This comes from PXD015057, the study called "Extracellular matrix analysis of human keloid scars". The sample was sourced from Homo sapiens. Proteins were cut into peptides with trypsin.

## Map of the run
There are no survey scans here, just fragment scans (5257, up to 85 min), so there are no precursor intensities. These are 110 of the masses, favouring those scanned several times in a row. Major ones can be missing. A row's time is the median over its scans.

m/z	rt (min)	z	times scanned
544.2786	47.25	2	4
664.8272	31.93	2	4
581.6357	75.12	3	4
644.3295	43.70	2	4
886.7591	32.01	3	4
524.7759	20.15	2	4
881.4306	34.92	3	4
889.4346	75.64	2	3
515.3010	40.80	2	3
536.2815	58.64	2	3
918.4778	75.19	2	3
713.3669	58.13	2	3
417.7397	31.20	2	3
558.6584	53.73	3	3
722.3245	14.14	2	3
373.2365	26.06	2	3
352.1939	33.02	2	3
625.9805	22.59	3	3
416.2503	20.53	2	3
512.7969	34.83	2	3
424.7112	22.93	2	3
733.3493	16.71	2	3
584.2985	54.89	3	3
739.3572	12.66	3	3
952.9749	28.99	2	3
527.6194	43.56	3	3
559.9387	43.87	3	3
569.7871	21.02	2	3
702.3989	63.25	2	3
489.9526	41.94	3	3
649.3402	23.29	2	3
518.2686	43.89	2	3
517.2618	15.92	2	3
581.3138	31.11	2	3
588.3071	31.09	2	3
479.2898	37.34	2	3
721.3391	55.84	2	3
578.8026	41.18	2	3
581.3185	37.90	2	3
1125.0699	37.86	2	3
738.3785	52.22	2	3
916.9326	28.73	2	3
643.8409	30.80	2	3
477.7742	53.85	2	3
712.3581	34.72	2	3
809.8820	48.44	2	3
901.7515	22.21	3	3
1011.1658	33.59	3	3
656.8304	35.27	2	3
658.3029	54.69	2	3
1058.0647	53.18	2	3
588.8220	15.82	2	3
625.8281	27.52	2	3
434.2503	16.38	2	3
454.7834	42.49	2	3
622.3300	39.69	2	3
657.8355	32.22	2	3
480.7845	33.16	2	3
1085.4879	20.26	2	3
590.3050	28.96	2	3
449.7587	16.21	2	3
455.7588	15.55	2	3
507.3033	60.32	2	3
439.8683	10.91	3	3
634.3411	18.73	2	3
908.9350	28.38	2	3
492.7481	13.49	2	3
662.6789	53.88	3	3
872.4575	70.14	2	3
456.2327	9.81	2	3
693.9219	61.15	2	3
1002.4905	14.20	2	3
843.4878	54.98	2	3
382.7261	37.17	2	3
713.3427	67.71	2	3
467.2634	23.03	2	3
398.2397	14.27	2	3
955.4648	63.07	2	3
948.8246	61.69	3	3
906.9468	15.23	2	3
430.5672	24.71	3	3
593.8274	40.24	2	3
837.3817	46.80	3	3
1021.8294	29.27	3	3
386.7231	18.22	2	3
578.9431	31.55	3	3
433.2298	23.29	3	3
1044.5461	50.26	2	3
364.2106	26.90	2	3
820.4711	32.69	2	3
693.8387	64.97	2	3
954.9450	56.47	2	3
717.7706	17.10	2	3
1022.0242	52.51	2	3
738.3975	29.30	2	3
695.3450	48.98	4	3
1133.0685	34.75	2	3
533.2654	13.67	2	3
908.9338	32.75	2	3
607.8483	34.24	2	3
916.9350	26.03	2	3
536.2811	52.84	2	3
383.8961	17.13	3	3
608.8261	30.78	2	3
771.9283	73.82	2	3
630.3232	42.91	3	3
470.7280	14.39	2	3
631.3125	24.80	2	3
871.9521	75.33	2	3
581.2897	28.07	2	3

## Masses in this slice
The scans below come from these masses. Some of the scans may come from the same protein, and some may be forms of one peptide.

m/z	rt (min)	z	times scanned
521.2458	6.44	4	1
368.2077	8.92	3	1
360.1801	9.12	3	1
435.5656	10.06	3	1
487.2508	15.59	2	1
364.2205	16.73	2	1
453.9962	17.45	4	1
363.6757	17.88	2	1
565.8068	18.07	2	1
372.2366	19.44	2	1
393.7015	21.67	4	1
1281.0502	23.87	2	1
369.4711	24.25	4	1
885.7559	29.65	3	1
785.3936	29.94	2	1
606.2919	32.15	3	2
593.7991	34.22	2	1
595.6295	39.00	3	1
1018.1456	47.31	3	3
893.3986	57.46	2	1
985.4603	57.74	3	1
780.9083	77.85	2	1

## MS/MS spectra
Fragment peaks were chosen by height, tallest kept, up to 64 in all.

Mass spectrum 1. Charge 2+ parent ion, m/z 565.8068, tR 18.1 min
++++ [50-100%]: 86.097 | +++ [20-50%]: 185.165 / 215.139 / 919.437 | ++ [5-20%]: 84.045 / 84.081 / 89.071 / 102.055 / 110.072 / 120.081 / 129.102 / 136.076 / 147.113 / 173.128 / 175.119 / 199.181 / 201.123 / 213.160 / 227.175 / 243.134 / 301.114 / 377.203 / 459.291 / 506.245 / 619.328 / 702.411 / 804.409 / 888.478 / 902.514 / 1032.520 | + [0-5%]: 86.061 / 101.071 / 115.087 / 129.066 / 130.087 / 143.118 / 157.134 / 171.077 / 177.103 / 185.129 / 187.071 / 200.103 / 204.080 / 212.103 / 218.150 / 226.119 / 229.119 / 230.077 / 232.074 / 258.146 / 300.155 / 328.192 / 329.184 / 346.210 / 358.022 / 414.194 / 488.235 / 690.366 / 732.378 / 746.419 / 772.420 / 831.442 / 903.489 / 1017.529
Ranked matches:
- IEGEGSVLQAK	very high
Assigned peaks: 84.045 [imm E-H2O], 84.081 [imm K-NH3], 86.097 [imm L/I], 101.071 [imm Q], 102.055 [imm E], 129.102 [y1-H2O], 130.087 [y1-NH3], 147.113 [y1], 201.123 [y2-NH3], 215.139 [a2], 218.150 [y2], 243.134 [b2], 300.155 [b3], 329.184 [y3-NH3], 346.210 [y3], 459.291 [y4], 702.411 [y7], 888.478 [y9], 1017.529 [y10]
Likely co-fragmented peptide: VLDNAIETEK (2+), giving 213.160 [b2], 377.203 [y3], 506.245 [y4], 619.328 [y5], 690.366 [y6], 804.409 [y7], 919.437 [y8], 1032.520 [y9]

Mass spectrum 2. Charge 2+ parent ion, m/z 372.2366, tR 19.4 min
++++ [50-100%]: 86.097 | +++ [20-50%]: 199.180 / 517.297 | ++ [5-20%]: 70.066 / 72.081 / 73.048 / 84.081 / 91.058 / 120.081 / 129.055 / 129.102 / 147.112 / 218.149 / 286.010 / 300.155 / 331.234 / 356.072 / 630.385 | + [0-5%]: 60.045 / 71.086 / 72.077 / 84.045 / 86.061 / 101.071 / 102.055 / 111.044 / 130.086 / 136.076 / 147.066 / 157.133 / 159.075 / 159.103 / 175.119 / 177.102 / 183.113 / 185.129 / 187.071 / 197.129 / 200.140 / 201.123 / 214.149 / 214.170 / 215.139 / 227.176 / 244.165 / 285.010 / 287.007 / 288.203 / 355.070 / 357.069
Ranked matches:
- LIGELAK	high
Assigned peaks: 84.045 [imm E-H2O], 84.081 [imm K-NH3], 86.097 [imm L/I], 102.055 [imm E], 129.102 [y1-H2O], 130.086 [y1-NH3], 147.112 [y1], 157.133 [int(LA-CO)], 159.075 [int(GE-CO)], 185.129 [int(LA)], 187.071 [int(GE)], 199.180 [a2], 200.140 [y2-H2O], 201.123 [y2-NH3], 218.149 [y2], 227.176 [b2], 300.155 [int(IGE)], 331.234 [y3], 517.297 [y5], 630.385 [y6]

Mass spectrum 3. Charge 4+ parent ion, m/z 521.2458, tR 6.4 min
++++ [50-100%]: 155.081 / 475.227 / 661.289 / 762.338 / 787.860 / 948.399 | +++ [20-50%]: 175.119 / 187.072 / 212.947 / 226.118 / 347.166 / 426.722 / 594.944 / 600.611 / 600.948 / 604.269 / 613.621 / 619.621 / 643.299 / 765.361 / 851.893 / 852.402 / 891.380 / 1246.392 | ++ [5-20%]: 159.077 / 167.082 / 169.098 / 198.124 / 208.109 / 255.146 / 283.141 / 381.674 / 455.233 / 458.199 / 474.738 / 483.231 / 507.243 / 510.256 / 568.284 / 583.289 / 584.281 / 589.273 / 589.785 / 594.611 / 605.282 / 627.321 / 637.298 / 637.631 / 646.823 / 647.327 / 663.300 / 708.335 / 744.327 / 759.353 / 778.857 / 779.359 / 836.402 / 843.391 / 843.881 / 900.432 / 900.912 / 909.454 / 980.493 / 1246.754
Ranked matches:
- GPAGPQGP(ox)RGDKGETGEQGDR	moderate
Assigned peaks: 155.081 [b2], 159.077 [int(TG)], 169.098 [int(PA)], 175.119 [y1], 187.072 [int(GE)], 198.124 [a3], 208.109 [b3-H2O], 226.118 [b3], 255.146 [a4], 283.141 [b4], 347.166 [y3], 381.674 [y7(2+)], 455.233 [int(QGP(ox)R)], 458.199 [y4-NH3], 475.227 [y4], 600.611 [y17(3+)], 600.948 [y17(3+)+i], 604.269 [y5], 619.621 [y18(3+)], 627.321 [int(P(ox)RGDKG)], 643.299 [y19(3+)], 661.289 [y6], 744.327 [y7-H2O], 759.353 [y14(2+)], 762.338 [y7], 778.857 [y15-H2O(2+)], 787.860 [y15(2+)], 851.893 [y16(2+)], 852.402 [y16(2+)+i], 891.380 [y8], 948.399 [y9]

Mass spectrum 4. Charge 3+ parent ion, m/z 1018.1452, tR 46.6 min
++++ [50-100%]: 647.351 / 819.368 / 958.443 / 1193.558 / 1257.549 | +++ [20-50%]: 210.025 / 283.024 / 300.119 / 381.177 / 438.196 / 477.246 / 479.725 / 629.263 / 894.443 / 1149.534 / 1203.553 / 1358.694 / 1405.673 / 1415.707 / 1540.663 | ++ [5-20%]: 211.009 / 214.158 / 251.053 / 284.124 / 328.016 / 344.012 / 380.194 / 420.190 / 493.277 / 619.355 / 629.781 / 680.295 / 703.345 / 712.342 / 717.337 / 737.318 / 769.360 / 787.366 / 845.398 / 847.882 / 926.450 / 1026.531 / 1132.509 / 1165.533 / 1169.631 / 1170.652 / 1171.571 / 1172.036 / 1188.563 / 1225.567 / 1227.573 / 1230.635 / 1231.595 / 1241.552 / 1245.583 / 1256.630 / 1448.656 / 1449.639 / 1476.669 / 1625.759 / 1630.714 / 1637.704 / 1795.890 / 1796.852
Ranked matches:
- GLPGPPGAPGPQGFQGPPGEP(ox)GEP(ox)GASGPM(ox)GPR	very low
- GLPGPPGAPGPQGFQGPPGEP(ox)GEP(ox)GASGP(ox)MGPR	very low
- GLPGPPGAPGPQGFQGPPGEP(ox)GEP(ox)GASGPMGP(ox)R	very low
Assigned peaks for the leading candidate: 284.124 [int(PGE)], 300.119 [int(GEP(ox))], 380.194 [int(PGPQ)], 381.177 [int(PPGE)], 477.246 [int(PGPPGA)], 479.725 [y10(2+)], 619.355 [a8], 647.351 [b8], 717.337 [y7], 787.366 [y17-CH4SO(2+)], 819.368 [y17(2+)], 845.398 [y9], 847.882 [y18(2+)], 894.443 [y10-CH4SO], 958.443 [y10], 1026.531 [b12], 1193.558 [y13-CH4SO], 1203.553 [y25(2+)], 1230.635 [b14], 1257.549 [y13], 1358.694 [b15], 1415.707 [b16], 1476.669 [y16-CH4SO], 1540.663 [y16], 1637.704 [y17], 1795.890 [b20]

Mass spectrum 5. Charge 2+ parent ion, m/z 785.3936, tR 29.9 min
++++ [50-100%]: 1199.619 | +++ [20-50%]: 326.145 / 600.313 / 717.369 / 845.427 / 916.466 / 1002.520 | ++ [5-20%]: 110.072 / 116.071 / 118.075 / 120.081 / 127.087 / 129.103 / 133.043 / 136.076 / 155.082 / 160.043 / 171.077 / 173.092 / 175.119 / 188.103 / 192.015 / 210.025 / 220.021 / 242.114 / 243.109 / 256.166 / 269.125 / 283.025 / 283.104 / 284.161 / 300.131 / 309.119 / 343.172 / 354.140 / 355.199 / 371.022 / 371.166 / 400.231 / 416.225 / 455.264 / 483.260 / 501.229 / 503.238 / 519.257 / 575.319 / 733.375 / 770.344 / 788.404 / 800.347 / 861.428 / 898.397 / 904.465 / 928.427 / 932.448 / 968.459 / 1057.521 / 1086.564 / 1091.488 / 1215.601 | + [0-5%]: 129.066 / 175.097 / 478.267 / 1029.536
Ranked matches:
- GANGAP(ox)GIAGAP(ox)GFPGAR	low
- GANGAP(ox)GIAGAPGFP(ox)GAR	very low
Assigned peaks for the leading candidate: 120.081 [imm F], 127.087 [int(PG-CO)], 129.066 [b2], 155.082 [int(PG)], 171.077 [int(P(ox)G)], 175.119 [y1], 242.114 [int(GAP(ox))], 243.109 [b3], 283.104 [b4-NH3], 284.161 [int(P(ox)GI)], 300.131 [b4], 343.172 [a5], 354.140 [b5-NH3], 355.199 [int(AP(ox)GI)], 371.166 [b5], 400.231 [y4], 483.260 [int(P(ox)GIAGA)], 600.313 [y13(2+)], 717.369 [y7], 788.404 [y8], 845.427 [y9], 916.466 [y10], 1086.564 [y12], 1199.619 [y13]

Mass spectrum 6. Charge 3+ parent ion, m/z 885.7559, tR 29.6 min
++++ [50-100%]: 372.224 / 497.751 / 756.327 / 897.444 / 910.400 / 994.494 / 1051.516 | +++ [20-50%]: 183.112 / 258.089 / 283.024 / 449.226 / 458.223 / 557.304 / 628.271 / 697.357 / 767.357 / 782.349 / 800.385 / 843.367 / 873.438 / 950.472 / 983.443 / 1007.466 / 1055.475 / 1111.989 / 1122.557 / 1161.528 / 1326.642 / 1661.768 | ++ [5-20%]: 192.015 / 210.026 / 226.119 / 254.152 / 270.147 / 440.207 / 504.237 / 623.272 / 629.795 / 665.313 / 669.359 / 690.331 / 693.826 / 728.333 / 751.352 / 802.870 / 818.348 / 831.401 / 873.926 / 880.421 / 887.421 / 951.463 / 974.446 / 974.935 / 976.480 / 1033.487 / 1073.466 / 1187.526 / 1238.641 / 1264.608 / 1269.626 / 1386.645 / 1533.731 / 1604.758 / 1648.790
Ranked matches:
- GAP(ox)GDRGEPGPPGPAGFAGPPGADGQPGAK	very low
Assigned peaks: 226.119 [int(QP)], 372.224 [y4], 449.226 [y10(2+)], 497.751 [y11(2+)], 504.237 [b11(2+)], 557.304 [y6], 628.271 [int(P(ox)GDRGE)], 629.795 [b14(2+)], 665.313 [b15(2+)], 690.331 [y16-H2O(2+)], 693.826 [b16(2+)], 728.333 [a8], 756.327 [b8], 767.357 [b17(2+)], 800.385 [y9], 802.870 [b18(2+)], 873.438 [y20(2+)], 880.421 [y10-NH3], 897.444 [y10], 910.400 [b10], 950.472 [y22(2+)], 976.480 [y11-H2O], 994.494 [y11], 1007.466 [b11], 1051.516 [y12], 1122.557 [y13], 1161.528 [b13], 1269.626 [y14], 1326.642 [y15], 1386.645 [b16], 1533.731 [b17], 1604.758 [b18], 1648.790 [y19], 1661.768 [b19]

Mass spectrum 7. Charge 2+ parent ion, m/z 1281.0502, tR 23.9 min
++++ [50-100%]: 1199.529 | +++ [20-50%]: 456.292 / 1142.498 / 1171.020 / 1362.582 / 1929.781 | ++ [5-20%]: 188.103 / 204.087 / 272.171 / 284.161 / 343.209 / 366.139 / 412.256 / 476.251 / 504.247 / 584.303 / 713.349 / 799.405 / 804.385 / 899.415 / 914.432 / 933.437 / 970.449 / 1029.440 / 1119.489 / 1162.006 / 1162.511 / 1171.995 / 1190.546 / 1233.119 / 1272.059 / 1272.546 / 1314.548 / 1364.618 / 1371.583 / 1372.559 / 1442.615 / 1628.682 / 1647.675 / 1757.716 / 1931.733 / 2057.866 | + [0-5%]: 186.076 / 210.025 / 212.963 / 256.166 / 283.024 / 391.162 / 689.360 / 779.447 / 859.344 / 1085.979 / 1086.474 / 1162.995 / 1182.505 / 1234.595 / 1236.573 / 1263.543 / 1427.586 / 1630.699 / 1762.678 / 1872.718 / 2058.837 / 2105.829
Ranked matches:
- GYP(ox)GLKGDEGEAGDP(ox)GDDNNDIAPR	moderate
Assigned peaks: 272.171 [y2], 284.161 [int(P(ox)GL)], 343.209 [y3], 391.162 [b4], 412.256 [int(P(ox)GLK)], 456.292 [y4], 476.251 [a5], 504.247 [b5], 584.303 [int(P(ox)GLKGD)], 689.360 [b7], 799.405 [y7], 804.385 [b8], 914.432 [y8], 933.437 [b9], 1085.979 [y21(2+)], 1086.474 [y10], 1119.489 [b11], 1162.006 [y23-H2O(2+)], 1162.511 [y23-NH3(2+)], 1171.020 [y23(2+)], 1182.505 [y11-NH3], 1190.546 [b12], 1199.529 [y11], 1272.059 [prec-H2O(2+)], 1272.546 [prec-NH3(2+)], 1314.548 [y12], 1362.582 [b14], 1371.583 [y13], 1442.615 [y14], 1628.682 [y16], 1647.675 [b17], 1757.716 [y17], 1762.678 [b18], 1872.718 [y18], 1929.781 [y19], 2057.866 [y20], 2105.829 [b21]

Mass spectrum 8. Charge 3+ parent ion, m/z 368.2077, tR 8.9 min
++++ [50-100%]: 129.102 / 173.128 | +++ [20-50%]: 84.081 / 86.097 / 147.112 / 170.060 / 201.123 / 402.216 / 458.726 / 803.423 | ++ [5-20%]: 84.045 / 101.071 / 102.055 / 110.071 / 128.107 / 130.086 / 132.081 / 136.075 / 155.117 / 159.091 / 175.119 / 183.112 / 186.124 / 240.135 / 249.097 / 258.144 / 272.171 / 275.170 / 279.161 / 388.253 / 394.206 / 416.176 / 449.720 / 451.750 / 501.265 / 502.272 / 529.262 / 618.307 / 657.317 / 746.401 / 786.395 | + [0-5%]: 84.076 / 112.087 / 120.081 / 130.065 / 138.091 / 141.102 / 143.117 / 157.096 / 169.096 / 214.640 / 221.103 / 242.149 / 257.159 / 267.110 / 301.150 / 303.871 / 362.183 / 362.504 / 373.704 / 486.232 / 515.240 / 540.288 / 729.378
Ranked matches:
- VTVGKDDIQK	very high
Assigned peaks: 84.045 [imm Q-NH3], 84.081 [imm K-NH3], 86.097 [imm L/I], 101.071 [imm Q], 129.102 [y1-H2O], 130.086 [y1-NH3], 138.091 [y2(2+)], 147.112 [y1], 157.096 [int(VG)], 173.128 [a2], 183.112 [b2-H2O], 186.124 [int(GK)], 201.123 [b2], 242.149 [int(IQ)], 257.159 [y2-H2O], 258.144 [y2-NH3], 275.170 [y2], 301.150 [int(GKD)], 373.704 [y6(2+)], 388.253 [y3], 402.216 [y7(2+)], 416.176 [int(GKDD)], 451.750 [y8(2+)], 502.272 [y9(2+)], 618.307 [y5], 729.378 [y6-NH3], 746.401 [y6], 786.395 [y7-NH3], 803.423 [y7]

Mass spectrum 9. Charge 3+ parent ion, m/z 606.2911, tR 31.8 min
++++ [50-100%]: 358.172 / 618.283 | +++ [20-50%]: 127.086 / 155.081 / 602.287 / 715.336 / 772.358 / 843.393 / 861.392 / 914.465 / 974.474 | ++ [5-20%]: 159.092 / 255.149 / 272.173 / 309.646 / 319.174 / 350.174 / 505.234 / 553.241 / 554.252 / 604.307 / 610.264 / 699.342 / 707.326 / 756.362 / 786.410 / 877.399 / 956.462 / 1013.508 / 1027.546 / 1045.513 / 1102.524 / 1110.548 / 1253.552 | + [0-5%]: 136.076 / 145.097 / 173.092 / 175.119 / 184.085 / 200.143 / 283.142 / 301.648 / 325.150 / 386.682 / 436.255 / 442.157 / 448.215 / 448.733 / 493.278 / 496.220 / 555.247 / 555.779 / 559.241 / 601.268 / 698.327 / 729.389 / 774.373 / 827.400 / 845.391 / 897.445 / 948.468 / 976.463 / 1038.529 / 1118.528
Ranked matches:
- GPP(ox)GPMGPPGLAGPP(ox)GESGR	moderate
Assigned peaks: 127.086 [a2], 155.081 [b2], 175.119 [y1], 309.646 [y6(2+)], 319.174 [y3], 325.150 [b4], 358.172 [y7(2+)], 386.682 [y8(2+)], 436.255 [int(PPGLA)], 448.215 [y4], 493.278 [int(PPGLAG)], 496.220 [int(PP(ox)GPM)], 505.234 [y5], 553.241 [b6], 555.779 [y12(2+)], 604.307 [y13(2+)], 610.264 [b7], 618.283 [y6], 715.336 [y7], 772.358 [y8], 843.393 [y9], 861.392 [b10], 974.474 [b11], 1013.508 [y11], 1045.513 [b12], 1102.524 [b13], 1110.548 [y12]

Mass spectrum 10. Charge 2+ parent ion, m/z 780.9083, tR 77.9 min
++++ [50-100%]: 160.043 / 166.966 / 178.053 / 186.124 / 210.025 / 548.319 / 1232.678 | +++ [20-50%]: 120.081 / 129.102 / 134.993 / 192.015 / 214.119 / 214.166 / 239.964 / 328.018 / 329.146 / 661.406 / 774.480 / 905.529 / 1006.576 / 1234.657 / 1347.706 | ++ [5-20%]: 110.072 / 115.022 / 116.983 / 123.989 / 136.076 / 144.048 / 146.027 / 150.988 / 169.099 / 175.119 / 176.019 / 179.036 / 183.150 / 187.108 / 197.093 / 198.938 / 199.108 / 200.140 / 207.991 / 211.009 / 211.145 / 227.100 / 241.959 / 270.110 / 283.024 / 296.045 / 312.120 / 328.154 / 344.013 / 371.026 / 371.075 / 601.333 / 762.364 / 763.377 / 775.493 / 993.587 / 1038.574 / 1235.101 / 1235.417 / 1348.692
Ranked matches:
- NVDPETMLLPYLR	very high
Assigned peaks: 136.076 [imm Y], 175.119 [y1], 186.124 [a2], 197.093 [b2-NH3], 214.119 [b2], 312.120 [b3-NH3], 329.146 [b3], 548.319 [y4], 661.406 [y5], 905.529 [y7], 1006.576 [y8], 1232.678 [y10], 1347.706 [y11]

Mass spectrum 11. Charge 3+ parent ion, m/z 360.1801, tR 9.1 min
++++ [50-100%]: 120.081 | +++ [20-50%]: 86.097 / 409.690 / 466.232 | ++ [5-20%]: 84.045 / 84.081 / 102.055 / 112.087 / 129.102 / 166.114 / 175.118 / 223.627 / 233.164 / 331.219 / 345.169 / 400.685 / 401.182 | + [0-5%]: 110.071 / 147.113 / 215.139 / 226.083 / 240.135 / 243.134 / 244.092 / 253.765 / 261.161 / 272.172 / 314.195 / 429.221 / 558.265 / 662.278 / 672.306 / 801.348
Ranked matches:
- FLENEDRR	very high
Assigned peaks: 84.045 [imm E-H2O], 86.097 [imm L/I], 102.055 [imm E], 112.087 [imm R-NH3], 120.081 [imm F], 166.114 [y2(2+)], 175.118 [y1], 215.139 [int(LE-CO)], 223.627 [y3(2+)], 226.083 [int(EN-H2O)], 233.164 [a2], 243.134 [int(LE)], 244.092 [int(EN)], 261.161 [b2], 314.195 [y2-NH3], 331.219 [y2], 345.169 [y5(2+)], 400.685 [y6-H2O(2+)], 401.182 [y6-NH3(2+)], 409.690 [y6(2+)], 429.221 [y3-NH3], 466.232 [y7(2+)], 558.265 [y4-NH3], 672.306 [y5-NH3], 801.348 [y6-NH3]

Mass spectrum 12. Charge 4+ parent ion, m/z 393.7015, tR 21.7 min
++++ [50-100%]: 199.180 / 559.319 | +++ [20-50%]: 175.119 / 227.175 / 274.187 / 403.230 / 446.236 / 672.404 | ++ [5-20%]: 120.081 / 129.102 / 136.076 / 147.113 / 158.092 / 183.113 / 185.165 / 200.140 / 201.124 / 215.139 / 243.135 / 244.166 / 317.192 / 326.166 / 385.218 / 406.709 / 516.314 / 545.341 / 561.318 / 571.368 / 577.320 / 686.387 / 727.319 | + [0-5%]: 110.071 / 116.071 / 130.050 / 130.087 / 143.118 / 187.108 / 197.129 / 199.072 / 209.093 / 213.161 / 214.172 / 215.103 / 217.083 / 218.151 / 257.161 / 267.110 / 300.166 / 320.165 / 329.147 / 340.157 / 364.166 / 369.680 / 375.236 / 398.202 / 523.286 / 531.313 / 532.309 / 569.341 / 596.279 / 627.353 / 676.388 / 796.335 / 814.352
Ranked matches:
- NKHESMISELEVR	very high
Assigned peaks: 110.071 [imm H], 158.092 [y1-NH3], 175.119 [y1], 257.161 [y2-NH3], 274.187 [y2], 364.166 [b6(2+)], 385.218 [y3-H2O], 403.230 [y3], 516.314 [y4], 596.279 [b5], 727.319 [b6]

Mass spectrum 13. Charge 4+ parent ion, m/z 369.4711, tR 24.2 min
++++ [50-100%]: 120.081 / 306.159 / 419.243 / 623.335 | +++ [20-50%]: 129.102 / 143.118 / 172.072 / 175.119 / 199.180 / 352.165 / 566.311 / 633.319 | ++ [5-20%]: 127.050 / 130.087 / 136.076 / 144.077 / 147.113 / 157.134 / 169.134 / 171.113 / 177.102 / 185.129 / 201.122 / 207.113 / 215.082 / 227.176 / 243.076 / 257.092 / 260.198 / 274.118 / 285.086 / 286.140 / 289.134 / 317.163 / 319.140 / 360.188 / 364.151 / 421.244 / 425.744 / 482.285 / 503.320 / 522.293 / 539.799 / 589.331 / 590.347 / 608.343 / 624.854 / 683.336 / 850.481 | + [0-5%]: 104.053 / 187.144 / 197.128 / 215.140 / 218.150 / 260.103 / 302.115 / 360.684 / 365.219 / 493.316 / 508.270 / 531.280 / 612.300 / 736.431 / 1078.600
Ranked matches:
- IIAVDINKDKFAK	very high
Assigned peaks: 120.081 [imm F], 129.102 [y1-H2O], 130.087 [y1-NH3], 147.113 [y1], 199.180 [a2], 201.122 [y2-NH3], 218.150 [y2], 227.176 [b2], 286.140 [int(AVD)], 365.219 [y3], 425.744 [y7(2+)], 482.285 [y8(2+)], 493.316 [y4], 531.280 [y9-NH3(2+)], 539.799 [y9(2+)], 589.331 [y10(2+)], 608.343 [y5], 624.854 [y11(2+)], 736.431 [y6], 850.481 [y7], 1078.600 [y9]

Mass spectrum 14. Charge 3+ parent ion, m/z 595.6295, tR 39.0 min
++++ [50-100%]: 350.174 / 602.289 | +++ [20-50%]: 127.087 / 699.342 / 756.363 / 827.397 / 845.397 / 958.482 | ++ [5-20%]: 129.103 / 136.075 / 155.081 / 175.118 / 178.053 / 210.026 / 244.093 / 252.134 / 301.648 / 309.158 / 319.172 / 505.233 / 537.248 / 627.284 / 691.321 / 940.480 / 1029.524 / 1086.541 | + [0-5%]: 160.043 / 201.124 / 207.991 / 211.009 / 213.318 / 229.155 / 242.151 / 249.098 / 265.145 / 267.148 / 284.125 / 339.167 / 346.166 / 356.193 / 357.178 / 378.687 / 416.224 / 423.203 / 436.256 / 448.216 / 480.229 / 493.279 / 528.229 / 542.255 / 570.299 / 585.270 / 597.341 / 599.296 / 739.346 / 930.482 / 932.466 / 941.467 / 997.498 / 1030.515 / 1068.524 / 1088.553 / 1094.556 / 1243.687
Ranked matches:
- GPPGPMGPPGLAGPPGESGR	very high
Assigned peaks: 127.087 [a2], 155.081 [b2], 175.118 [y1], 242.151 [int(GLA)], 252.134 [b3], 284.125 [int(PGE)], 301.648 [y6(2+)], 309.158 [b4], 319.172 [y3], 350.174 [y7(2+)], 378.687 [y8(2+)], 436.256 [int(PPGLA)], 448.216 [y4], 480.229 [int(PPGPM)], 493.279 [int(PPGLAG)], 505.233 [y5], 537.248 [b6], 602.289 [y6], 691.321 [b8], 699.342 [y7], 756.363 [y8], 827.397 [y9], 845.397 [b10], 930.482 [a11], 940.480 [y10], 958.482 [b11], 997.498 [y11], 1029.524 [b12], 1068.524 [b13-H2O], 1086.541 [b13], 1094.556 [y12]

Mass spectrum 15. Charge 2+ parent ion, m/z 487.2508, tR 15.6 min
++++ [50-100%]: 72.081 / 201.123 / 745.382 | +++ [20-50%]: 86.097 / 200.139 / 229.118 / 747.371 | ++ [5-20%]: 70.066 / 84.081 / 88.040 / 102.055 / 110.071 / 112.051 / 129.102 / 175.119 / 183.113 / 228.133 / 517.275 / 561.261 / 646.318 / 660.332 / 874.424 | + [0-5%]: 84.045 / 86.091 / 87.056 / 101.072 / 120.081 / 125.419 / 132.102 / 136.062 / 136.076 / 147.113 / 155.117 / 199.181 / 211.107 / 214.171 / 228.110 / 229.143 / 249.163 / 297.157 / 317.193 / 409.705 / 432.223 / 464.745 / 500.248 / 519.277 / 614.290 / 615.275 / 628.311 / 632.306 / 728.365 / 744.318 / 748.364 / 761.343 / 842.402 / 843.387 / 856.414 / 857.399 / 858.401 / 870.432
Ranked matches:
- VEALEQER	moderate
- VELAEQER	very low
Assigned peaks for the leading candidate: 72.081 [imm V], 84.045 [imm E-H2O], 86.097 [imm L/I], 101.072 [imm Q], 102.055 [imm E], 175.119 [y1], 201.123 [a2], 211.107 [b2-H2O], 229.118 [b2], 432.223 [y3], 561.261 [y4], 745.382 [y6], 856.414 [y7-H2O], 857.399 [y7-NH3], 874.424 [y7]

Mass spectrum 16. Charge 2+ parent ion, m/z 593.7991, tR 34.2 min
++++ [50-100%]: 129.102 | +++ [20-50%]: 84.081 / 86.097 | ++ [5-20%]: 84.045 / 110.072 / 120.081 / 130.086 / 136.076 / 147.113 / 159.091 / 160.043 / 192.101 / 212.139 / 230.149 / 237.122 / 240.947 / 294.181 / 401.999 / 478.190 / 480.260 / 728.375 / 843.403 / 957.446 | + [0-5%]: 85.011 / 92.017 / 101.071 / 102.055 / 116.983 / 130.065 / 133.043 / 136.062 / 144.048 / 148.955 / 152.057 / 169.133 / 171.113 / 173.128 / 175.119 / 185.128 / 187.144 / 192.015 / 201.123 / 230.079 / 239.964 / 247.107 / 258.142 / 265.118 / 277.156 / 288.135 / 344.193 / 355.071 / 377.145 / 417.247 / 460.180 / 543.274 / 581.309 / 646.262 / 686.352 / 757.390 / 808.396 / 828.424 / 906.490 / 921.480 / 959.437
Ranked matches:
- TKNDFTWFK	very high
Assigned peaks: 84.081 [imm K-NH3], 120.081 [imm F], 129.102 [y1-H2O], 130.086 [y1-NH3], 147.113 [y1], 159.091 [imm W], 212.139 [b2-H2O], 230.149 [b2], 277.156 [y2-NH3], 294.181 [y2], 344.193 [b3], 377.145 [int(NDF)], 478.190 [int(NDFT)], 480.260 [y3], 543.274 [y8(2+)], 581.309 [y4], 728.375 [y5], 843.403 [y6], 957.446 [y7]

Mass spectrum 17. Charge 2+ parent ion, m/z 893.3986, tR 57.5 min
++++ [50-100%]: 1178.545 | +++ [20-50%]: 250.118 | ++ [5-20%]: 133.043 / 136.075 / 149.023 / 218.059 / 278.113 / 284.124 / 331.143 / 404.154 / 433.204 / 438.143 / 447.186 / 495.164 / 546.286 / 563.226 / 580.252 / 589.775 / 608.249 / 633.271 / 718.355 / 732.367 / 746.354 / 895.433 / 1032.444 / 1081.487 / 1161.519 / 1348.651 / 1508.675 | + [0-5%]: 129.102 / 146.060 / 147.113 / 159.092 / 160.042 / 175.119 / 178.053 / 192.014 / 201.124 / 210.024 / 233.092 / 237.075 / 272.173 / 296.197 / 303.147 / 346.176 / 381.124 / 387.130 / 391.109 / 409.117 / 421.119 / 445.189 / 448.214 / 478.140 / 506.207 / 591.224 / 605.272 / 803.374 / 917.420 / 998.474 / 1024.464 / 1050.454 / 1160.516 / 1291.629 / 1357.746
Ranked matches:
- NYC(cam)GLPGEYWLGNDK	very high
Assigned peaks: 129.102 [y1-H2O], 133.043 [imm C(cam)], 136.075 [imm Y], 147.113 [y1], 159.092 [imm W], 218.059 [int(C(cam)G)], 250.118 [a2], 278.113 [b2], 284.124 [int(PGE)], 331.143 [int(C(cam)GL)], 381.124 [int(YC(cam)G)], 421.119 [b3-NH3], 433.204 [y4], 438.143 [b3], 447.186 [int(PGEY)], 448.214 [y7(2+)], 478.140 [b4-NH3], 495.164 [b4], 546.286 [y5], 580.252 [a5], 589.775 [y10(2+)], 591.224 [b5-NH3], 608.249 [b5], 732.367 [y6], 746.354 [int(PGEYWL)], 895.433 [y7], 1024.464 [y8], 1081.487 [y9], 1161.519 [y10-NH3], 1178.545 [y10], 1291.629 [y11], 1348.651 [y12], 1508.675 [y13]

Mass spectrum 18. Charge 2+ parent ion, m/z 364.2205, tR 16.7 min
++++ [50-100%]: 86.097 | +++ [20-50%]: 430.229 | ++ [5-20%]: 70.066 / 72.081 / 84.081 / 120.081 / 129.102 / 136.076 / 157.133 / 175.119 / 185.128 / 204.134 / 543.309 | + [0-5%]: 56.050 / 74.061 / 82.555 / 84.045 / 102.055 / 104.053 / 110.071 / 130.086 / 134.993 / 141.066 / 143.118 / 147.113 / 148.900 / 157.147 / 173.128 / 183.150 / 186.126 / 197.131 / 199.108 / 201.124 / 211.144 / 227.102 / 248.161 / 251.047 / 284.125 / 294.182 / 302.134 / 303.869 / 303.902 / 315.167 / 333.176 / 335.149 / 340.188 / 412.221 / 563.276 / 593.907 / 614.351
Ranked matches:
- LAIPEGK	very high
Assigned peaks: 70.066 [imm P], 84.045 [imm E-H2O], 84.081 [imm K-NH3], 86.097 [imm L/I], 102.055 [imm E], 129.102 [y1-H2O], 130.086 [y1-NH3], 147.113 [y1], 157.133 [a2], 183.150 [int(IP-CO)], 185.128 [b2], 199.108 [int(PE-CO)], 204.134 [y2], 211.144 [int(IP)], 227.102 [int(PE)], 284.125 [int(PEG)], 315.167 [y3-H2O], 333.176 [y3], 340.188 [int(IPE)], 412.221 [y4-H2O], 430.229 [y4], 543.309 [y5], 614.351 [y6]

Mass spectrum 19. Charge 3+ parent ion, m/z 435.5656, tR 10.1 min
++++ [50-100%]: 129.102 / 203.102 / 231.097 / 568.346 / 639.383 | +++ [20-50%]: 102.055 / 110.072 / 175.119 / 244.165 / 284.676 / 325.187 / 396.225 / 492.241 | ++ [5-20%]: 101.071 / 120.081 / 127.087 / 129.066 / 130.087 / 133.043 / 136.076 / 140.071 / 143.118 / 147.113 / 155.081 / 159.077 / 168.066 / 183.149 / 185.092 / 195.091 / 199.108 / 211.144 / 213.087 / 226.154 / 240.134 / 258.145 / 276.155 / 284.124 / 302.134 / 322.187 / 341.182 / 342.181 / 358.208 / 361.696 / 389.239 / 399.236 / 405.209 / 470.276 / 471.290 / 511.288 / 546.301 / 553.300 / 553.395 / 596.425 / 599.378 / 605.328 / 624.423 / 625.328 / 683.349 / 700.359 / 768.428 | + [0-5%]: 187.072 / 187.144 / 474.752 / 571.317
Ranked matches:
- KGNVATEISTER	high
Assigned peaks: 102.055 [imm E], 175.119 [y1], 399.236 [b4], 405.209 [y3], 470.276 [b5], 492.241 [y4], 553.300 [b6-H2O], 571.317 [b6], 605.328 [y5], 700.359 [b7]

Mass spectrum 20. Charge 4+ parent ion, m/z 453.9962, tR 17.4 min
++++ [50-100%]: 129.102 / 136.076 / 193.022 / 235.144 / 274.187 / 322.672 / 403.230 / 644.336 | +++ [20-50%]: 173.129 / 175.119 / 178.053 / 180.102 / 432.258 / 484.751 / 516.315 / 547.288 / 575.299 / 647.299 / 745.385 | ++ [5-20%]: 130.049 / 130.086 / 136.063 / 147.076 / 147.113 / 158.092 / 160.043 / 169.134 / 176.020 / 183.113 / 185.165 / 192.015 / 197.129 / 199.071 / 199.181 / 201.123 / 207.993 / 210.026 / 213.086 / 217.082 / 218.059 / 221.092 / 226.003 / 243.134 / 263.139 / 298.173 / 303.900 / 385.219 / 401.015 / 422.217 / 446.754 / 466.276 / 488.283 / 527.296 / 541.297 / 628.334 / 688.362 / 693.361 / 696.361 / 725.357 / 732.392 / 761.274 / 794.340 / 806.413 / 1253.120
Compared with scan 12, the neutral mass is about 241.18 Da heavier. The peaks in common include scan 12's y1, y2, y3 and y4. Shifted by that mass, divided by the ion's charge: scan 12's b6(2+) to 484.751 (b8(2+) here).
Ranked matches:
- LKNKHESMISELEVR	high
Assigned peaks: 158.092 [y1-NH3], 175.119 [y1], 274.187 [y2], 385.219 [y3-H2O], 403.230 [y3], 484.751 [b8(2+)], 516.315 [y4], 541.297 [b9(2+)], 628.334 [y5-NH3], 732.392 [y6]

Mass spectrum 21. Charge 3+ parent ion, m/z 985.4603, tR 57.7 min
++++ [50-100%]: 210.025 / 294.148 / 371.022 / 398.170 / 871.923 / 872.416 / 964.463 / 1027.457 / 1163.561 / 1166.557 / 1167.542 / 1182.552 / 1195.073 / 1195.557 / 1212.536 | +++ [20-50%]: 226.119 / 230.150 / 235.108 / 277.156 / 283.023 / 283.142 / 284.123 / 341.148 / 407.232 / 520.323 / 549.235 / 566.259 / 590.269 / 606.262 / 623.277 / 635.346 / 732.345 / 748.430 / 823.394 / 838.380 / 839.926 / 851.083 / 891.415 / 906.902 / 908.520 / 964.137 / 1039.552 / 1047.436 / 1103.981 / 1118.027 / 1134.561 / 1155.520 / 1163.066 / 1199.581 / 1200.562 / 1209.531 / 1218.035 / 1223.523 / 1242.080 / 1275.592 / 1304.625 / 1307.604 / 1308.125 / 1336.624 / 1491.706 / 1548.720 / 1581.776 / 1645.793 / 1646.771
Ranked matches: unassigned

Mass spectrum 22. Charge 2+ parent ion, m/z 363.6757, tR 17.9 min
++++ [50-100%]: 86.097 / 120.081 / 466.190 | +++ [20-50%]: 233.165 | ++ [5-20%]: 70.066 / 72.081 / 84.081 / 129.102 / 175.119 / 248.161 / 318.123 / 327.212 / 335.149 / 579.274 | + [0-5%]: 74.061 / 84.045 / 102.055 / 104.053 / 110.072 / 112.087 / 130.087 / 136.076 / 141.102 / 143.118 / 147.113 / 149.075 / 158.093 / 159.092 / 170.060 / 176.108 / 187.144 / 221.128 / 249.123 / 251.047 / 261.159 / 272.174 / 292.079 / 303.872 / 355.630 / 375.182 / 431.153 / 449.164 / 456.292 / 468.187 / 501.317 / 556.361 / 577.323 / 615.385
Ranked matches:
- TYSGGNK	moderate
Assigned peaks: 74.061 [a1], 84.081 [imm K-NH3], 129.102 [y1-H2O], 130.087 [y1-NH3], 136.076 [imm Y], 147.113 [y1], 261.159 [y2], 466.190 [b5]

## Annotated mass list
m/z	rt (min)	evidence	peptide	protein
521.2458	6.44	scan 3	GPAGPQGP(ox)RGDKGETGEQGDR (uncertain)	COL1A1, if the peptide is right
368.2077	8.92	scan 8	VTVGKDDIQK	MYH11
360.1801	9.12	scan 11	FLENEDRR	SERPINA1
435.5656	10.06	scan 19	KGNVATEISTER	APOB
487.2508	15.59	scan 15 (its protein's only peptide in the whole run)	VEALEQER (uncertain)	TBC1D2, if the peptide is right (rests on one peptide)
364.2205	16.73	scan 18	LAIPEGK	APOB
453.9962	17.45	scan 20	LKNKHESMISELEVR	MYH11
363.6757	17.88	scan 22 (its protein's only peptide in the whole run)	TYSGGNK (uncertain)	ABCA7 (or a close relative), if the peptide is right (rests on one peptide)
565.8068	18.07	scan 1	IEGEGSVLQAK	MVP
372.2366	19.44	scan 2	LIGELAK	S100A13
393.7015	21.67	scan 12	NKHESMISELEVR	MYH11
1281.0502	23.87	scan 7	GYP(ox)GLKGDEGEAGDP(ox)GDDNNDIAPR (uncertain)	COL6A1, if the peptide is right
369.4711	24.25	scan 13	IIAVDINKDKFAK	ADH1B (or a close relative)
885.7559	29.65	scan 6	GAP(ox)GDRGEPGPPGPAGFAGPPGADGQPGAK (only a guess)	COL1A1, if the peptide is right
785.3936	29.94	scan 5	GANGAP(ox)GIAGAP(ox)GFPGAR (only a guess)	COL1A1, if the peptide is right
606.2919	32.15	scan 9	GPP(ox)GPMGPPGLAGPP(ox)GESGR (uncertain)	COL1A1, if the peptide is right
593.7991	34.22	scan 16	TKNDFTWFK	CFH
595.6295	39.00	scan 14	GPPGPMGPPGLAGPPGESGR	COL1A1
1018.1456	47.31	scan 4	GLPGPPGAPGPQGFQGPPGEP(ox)GEP(ox)GASGPM(ox)GPR (only a guess)	COL1A1, if the peptide is right
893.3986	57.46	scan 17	NYC(cam)GLPGEYWLGNDK	FGB
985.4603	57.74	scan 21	not assigned	-
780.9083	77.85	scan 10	NVDPETMLLPYLR	AOX1

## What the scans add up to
- Scans 8, 12 and 20: 3 peptides of Myosin-11 (MYH11, P35749). These scans cover residues 69-78 and 1028-1042 of its 1972 residues.
- Scans 18 and 19: 2 peptides of Apolipoprotein B-100 (APOB, P04114). These scans cover residues 133-139 and 196-207 of its 4563 residues.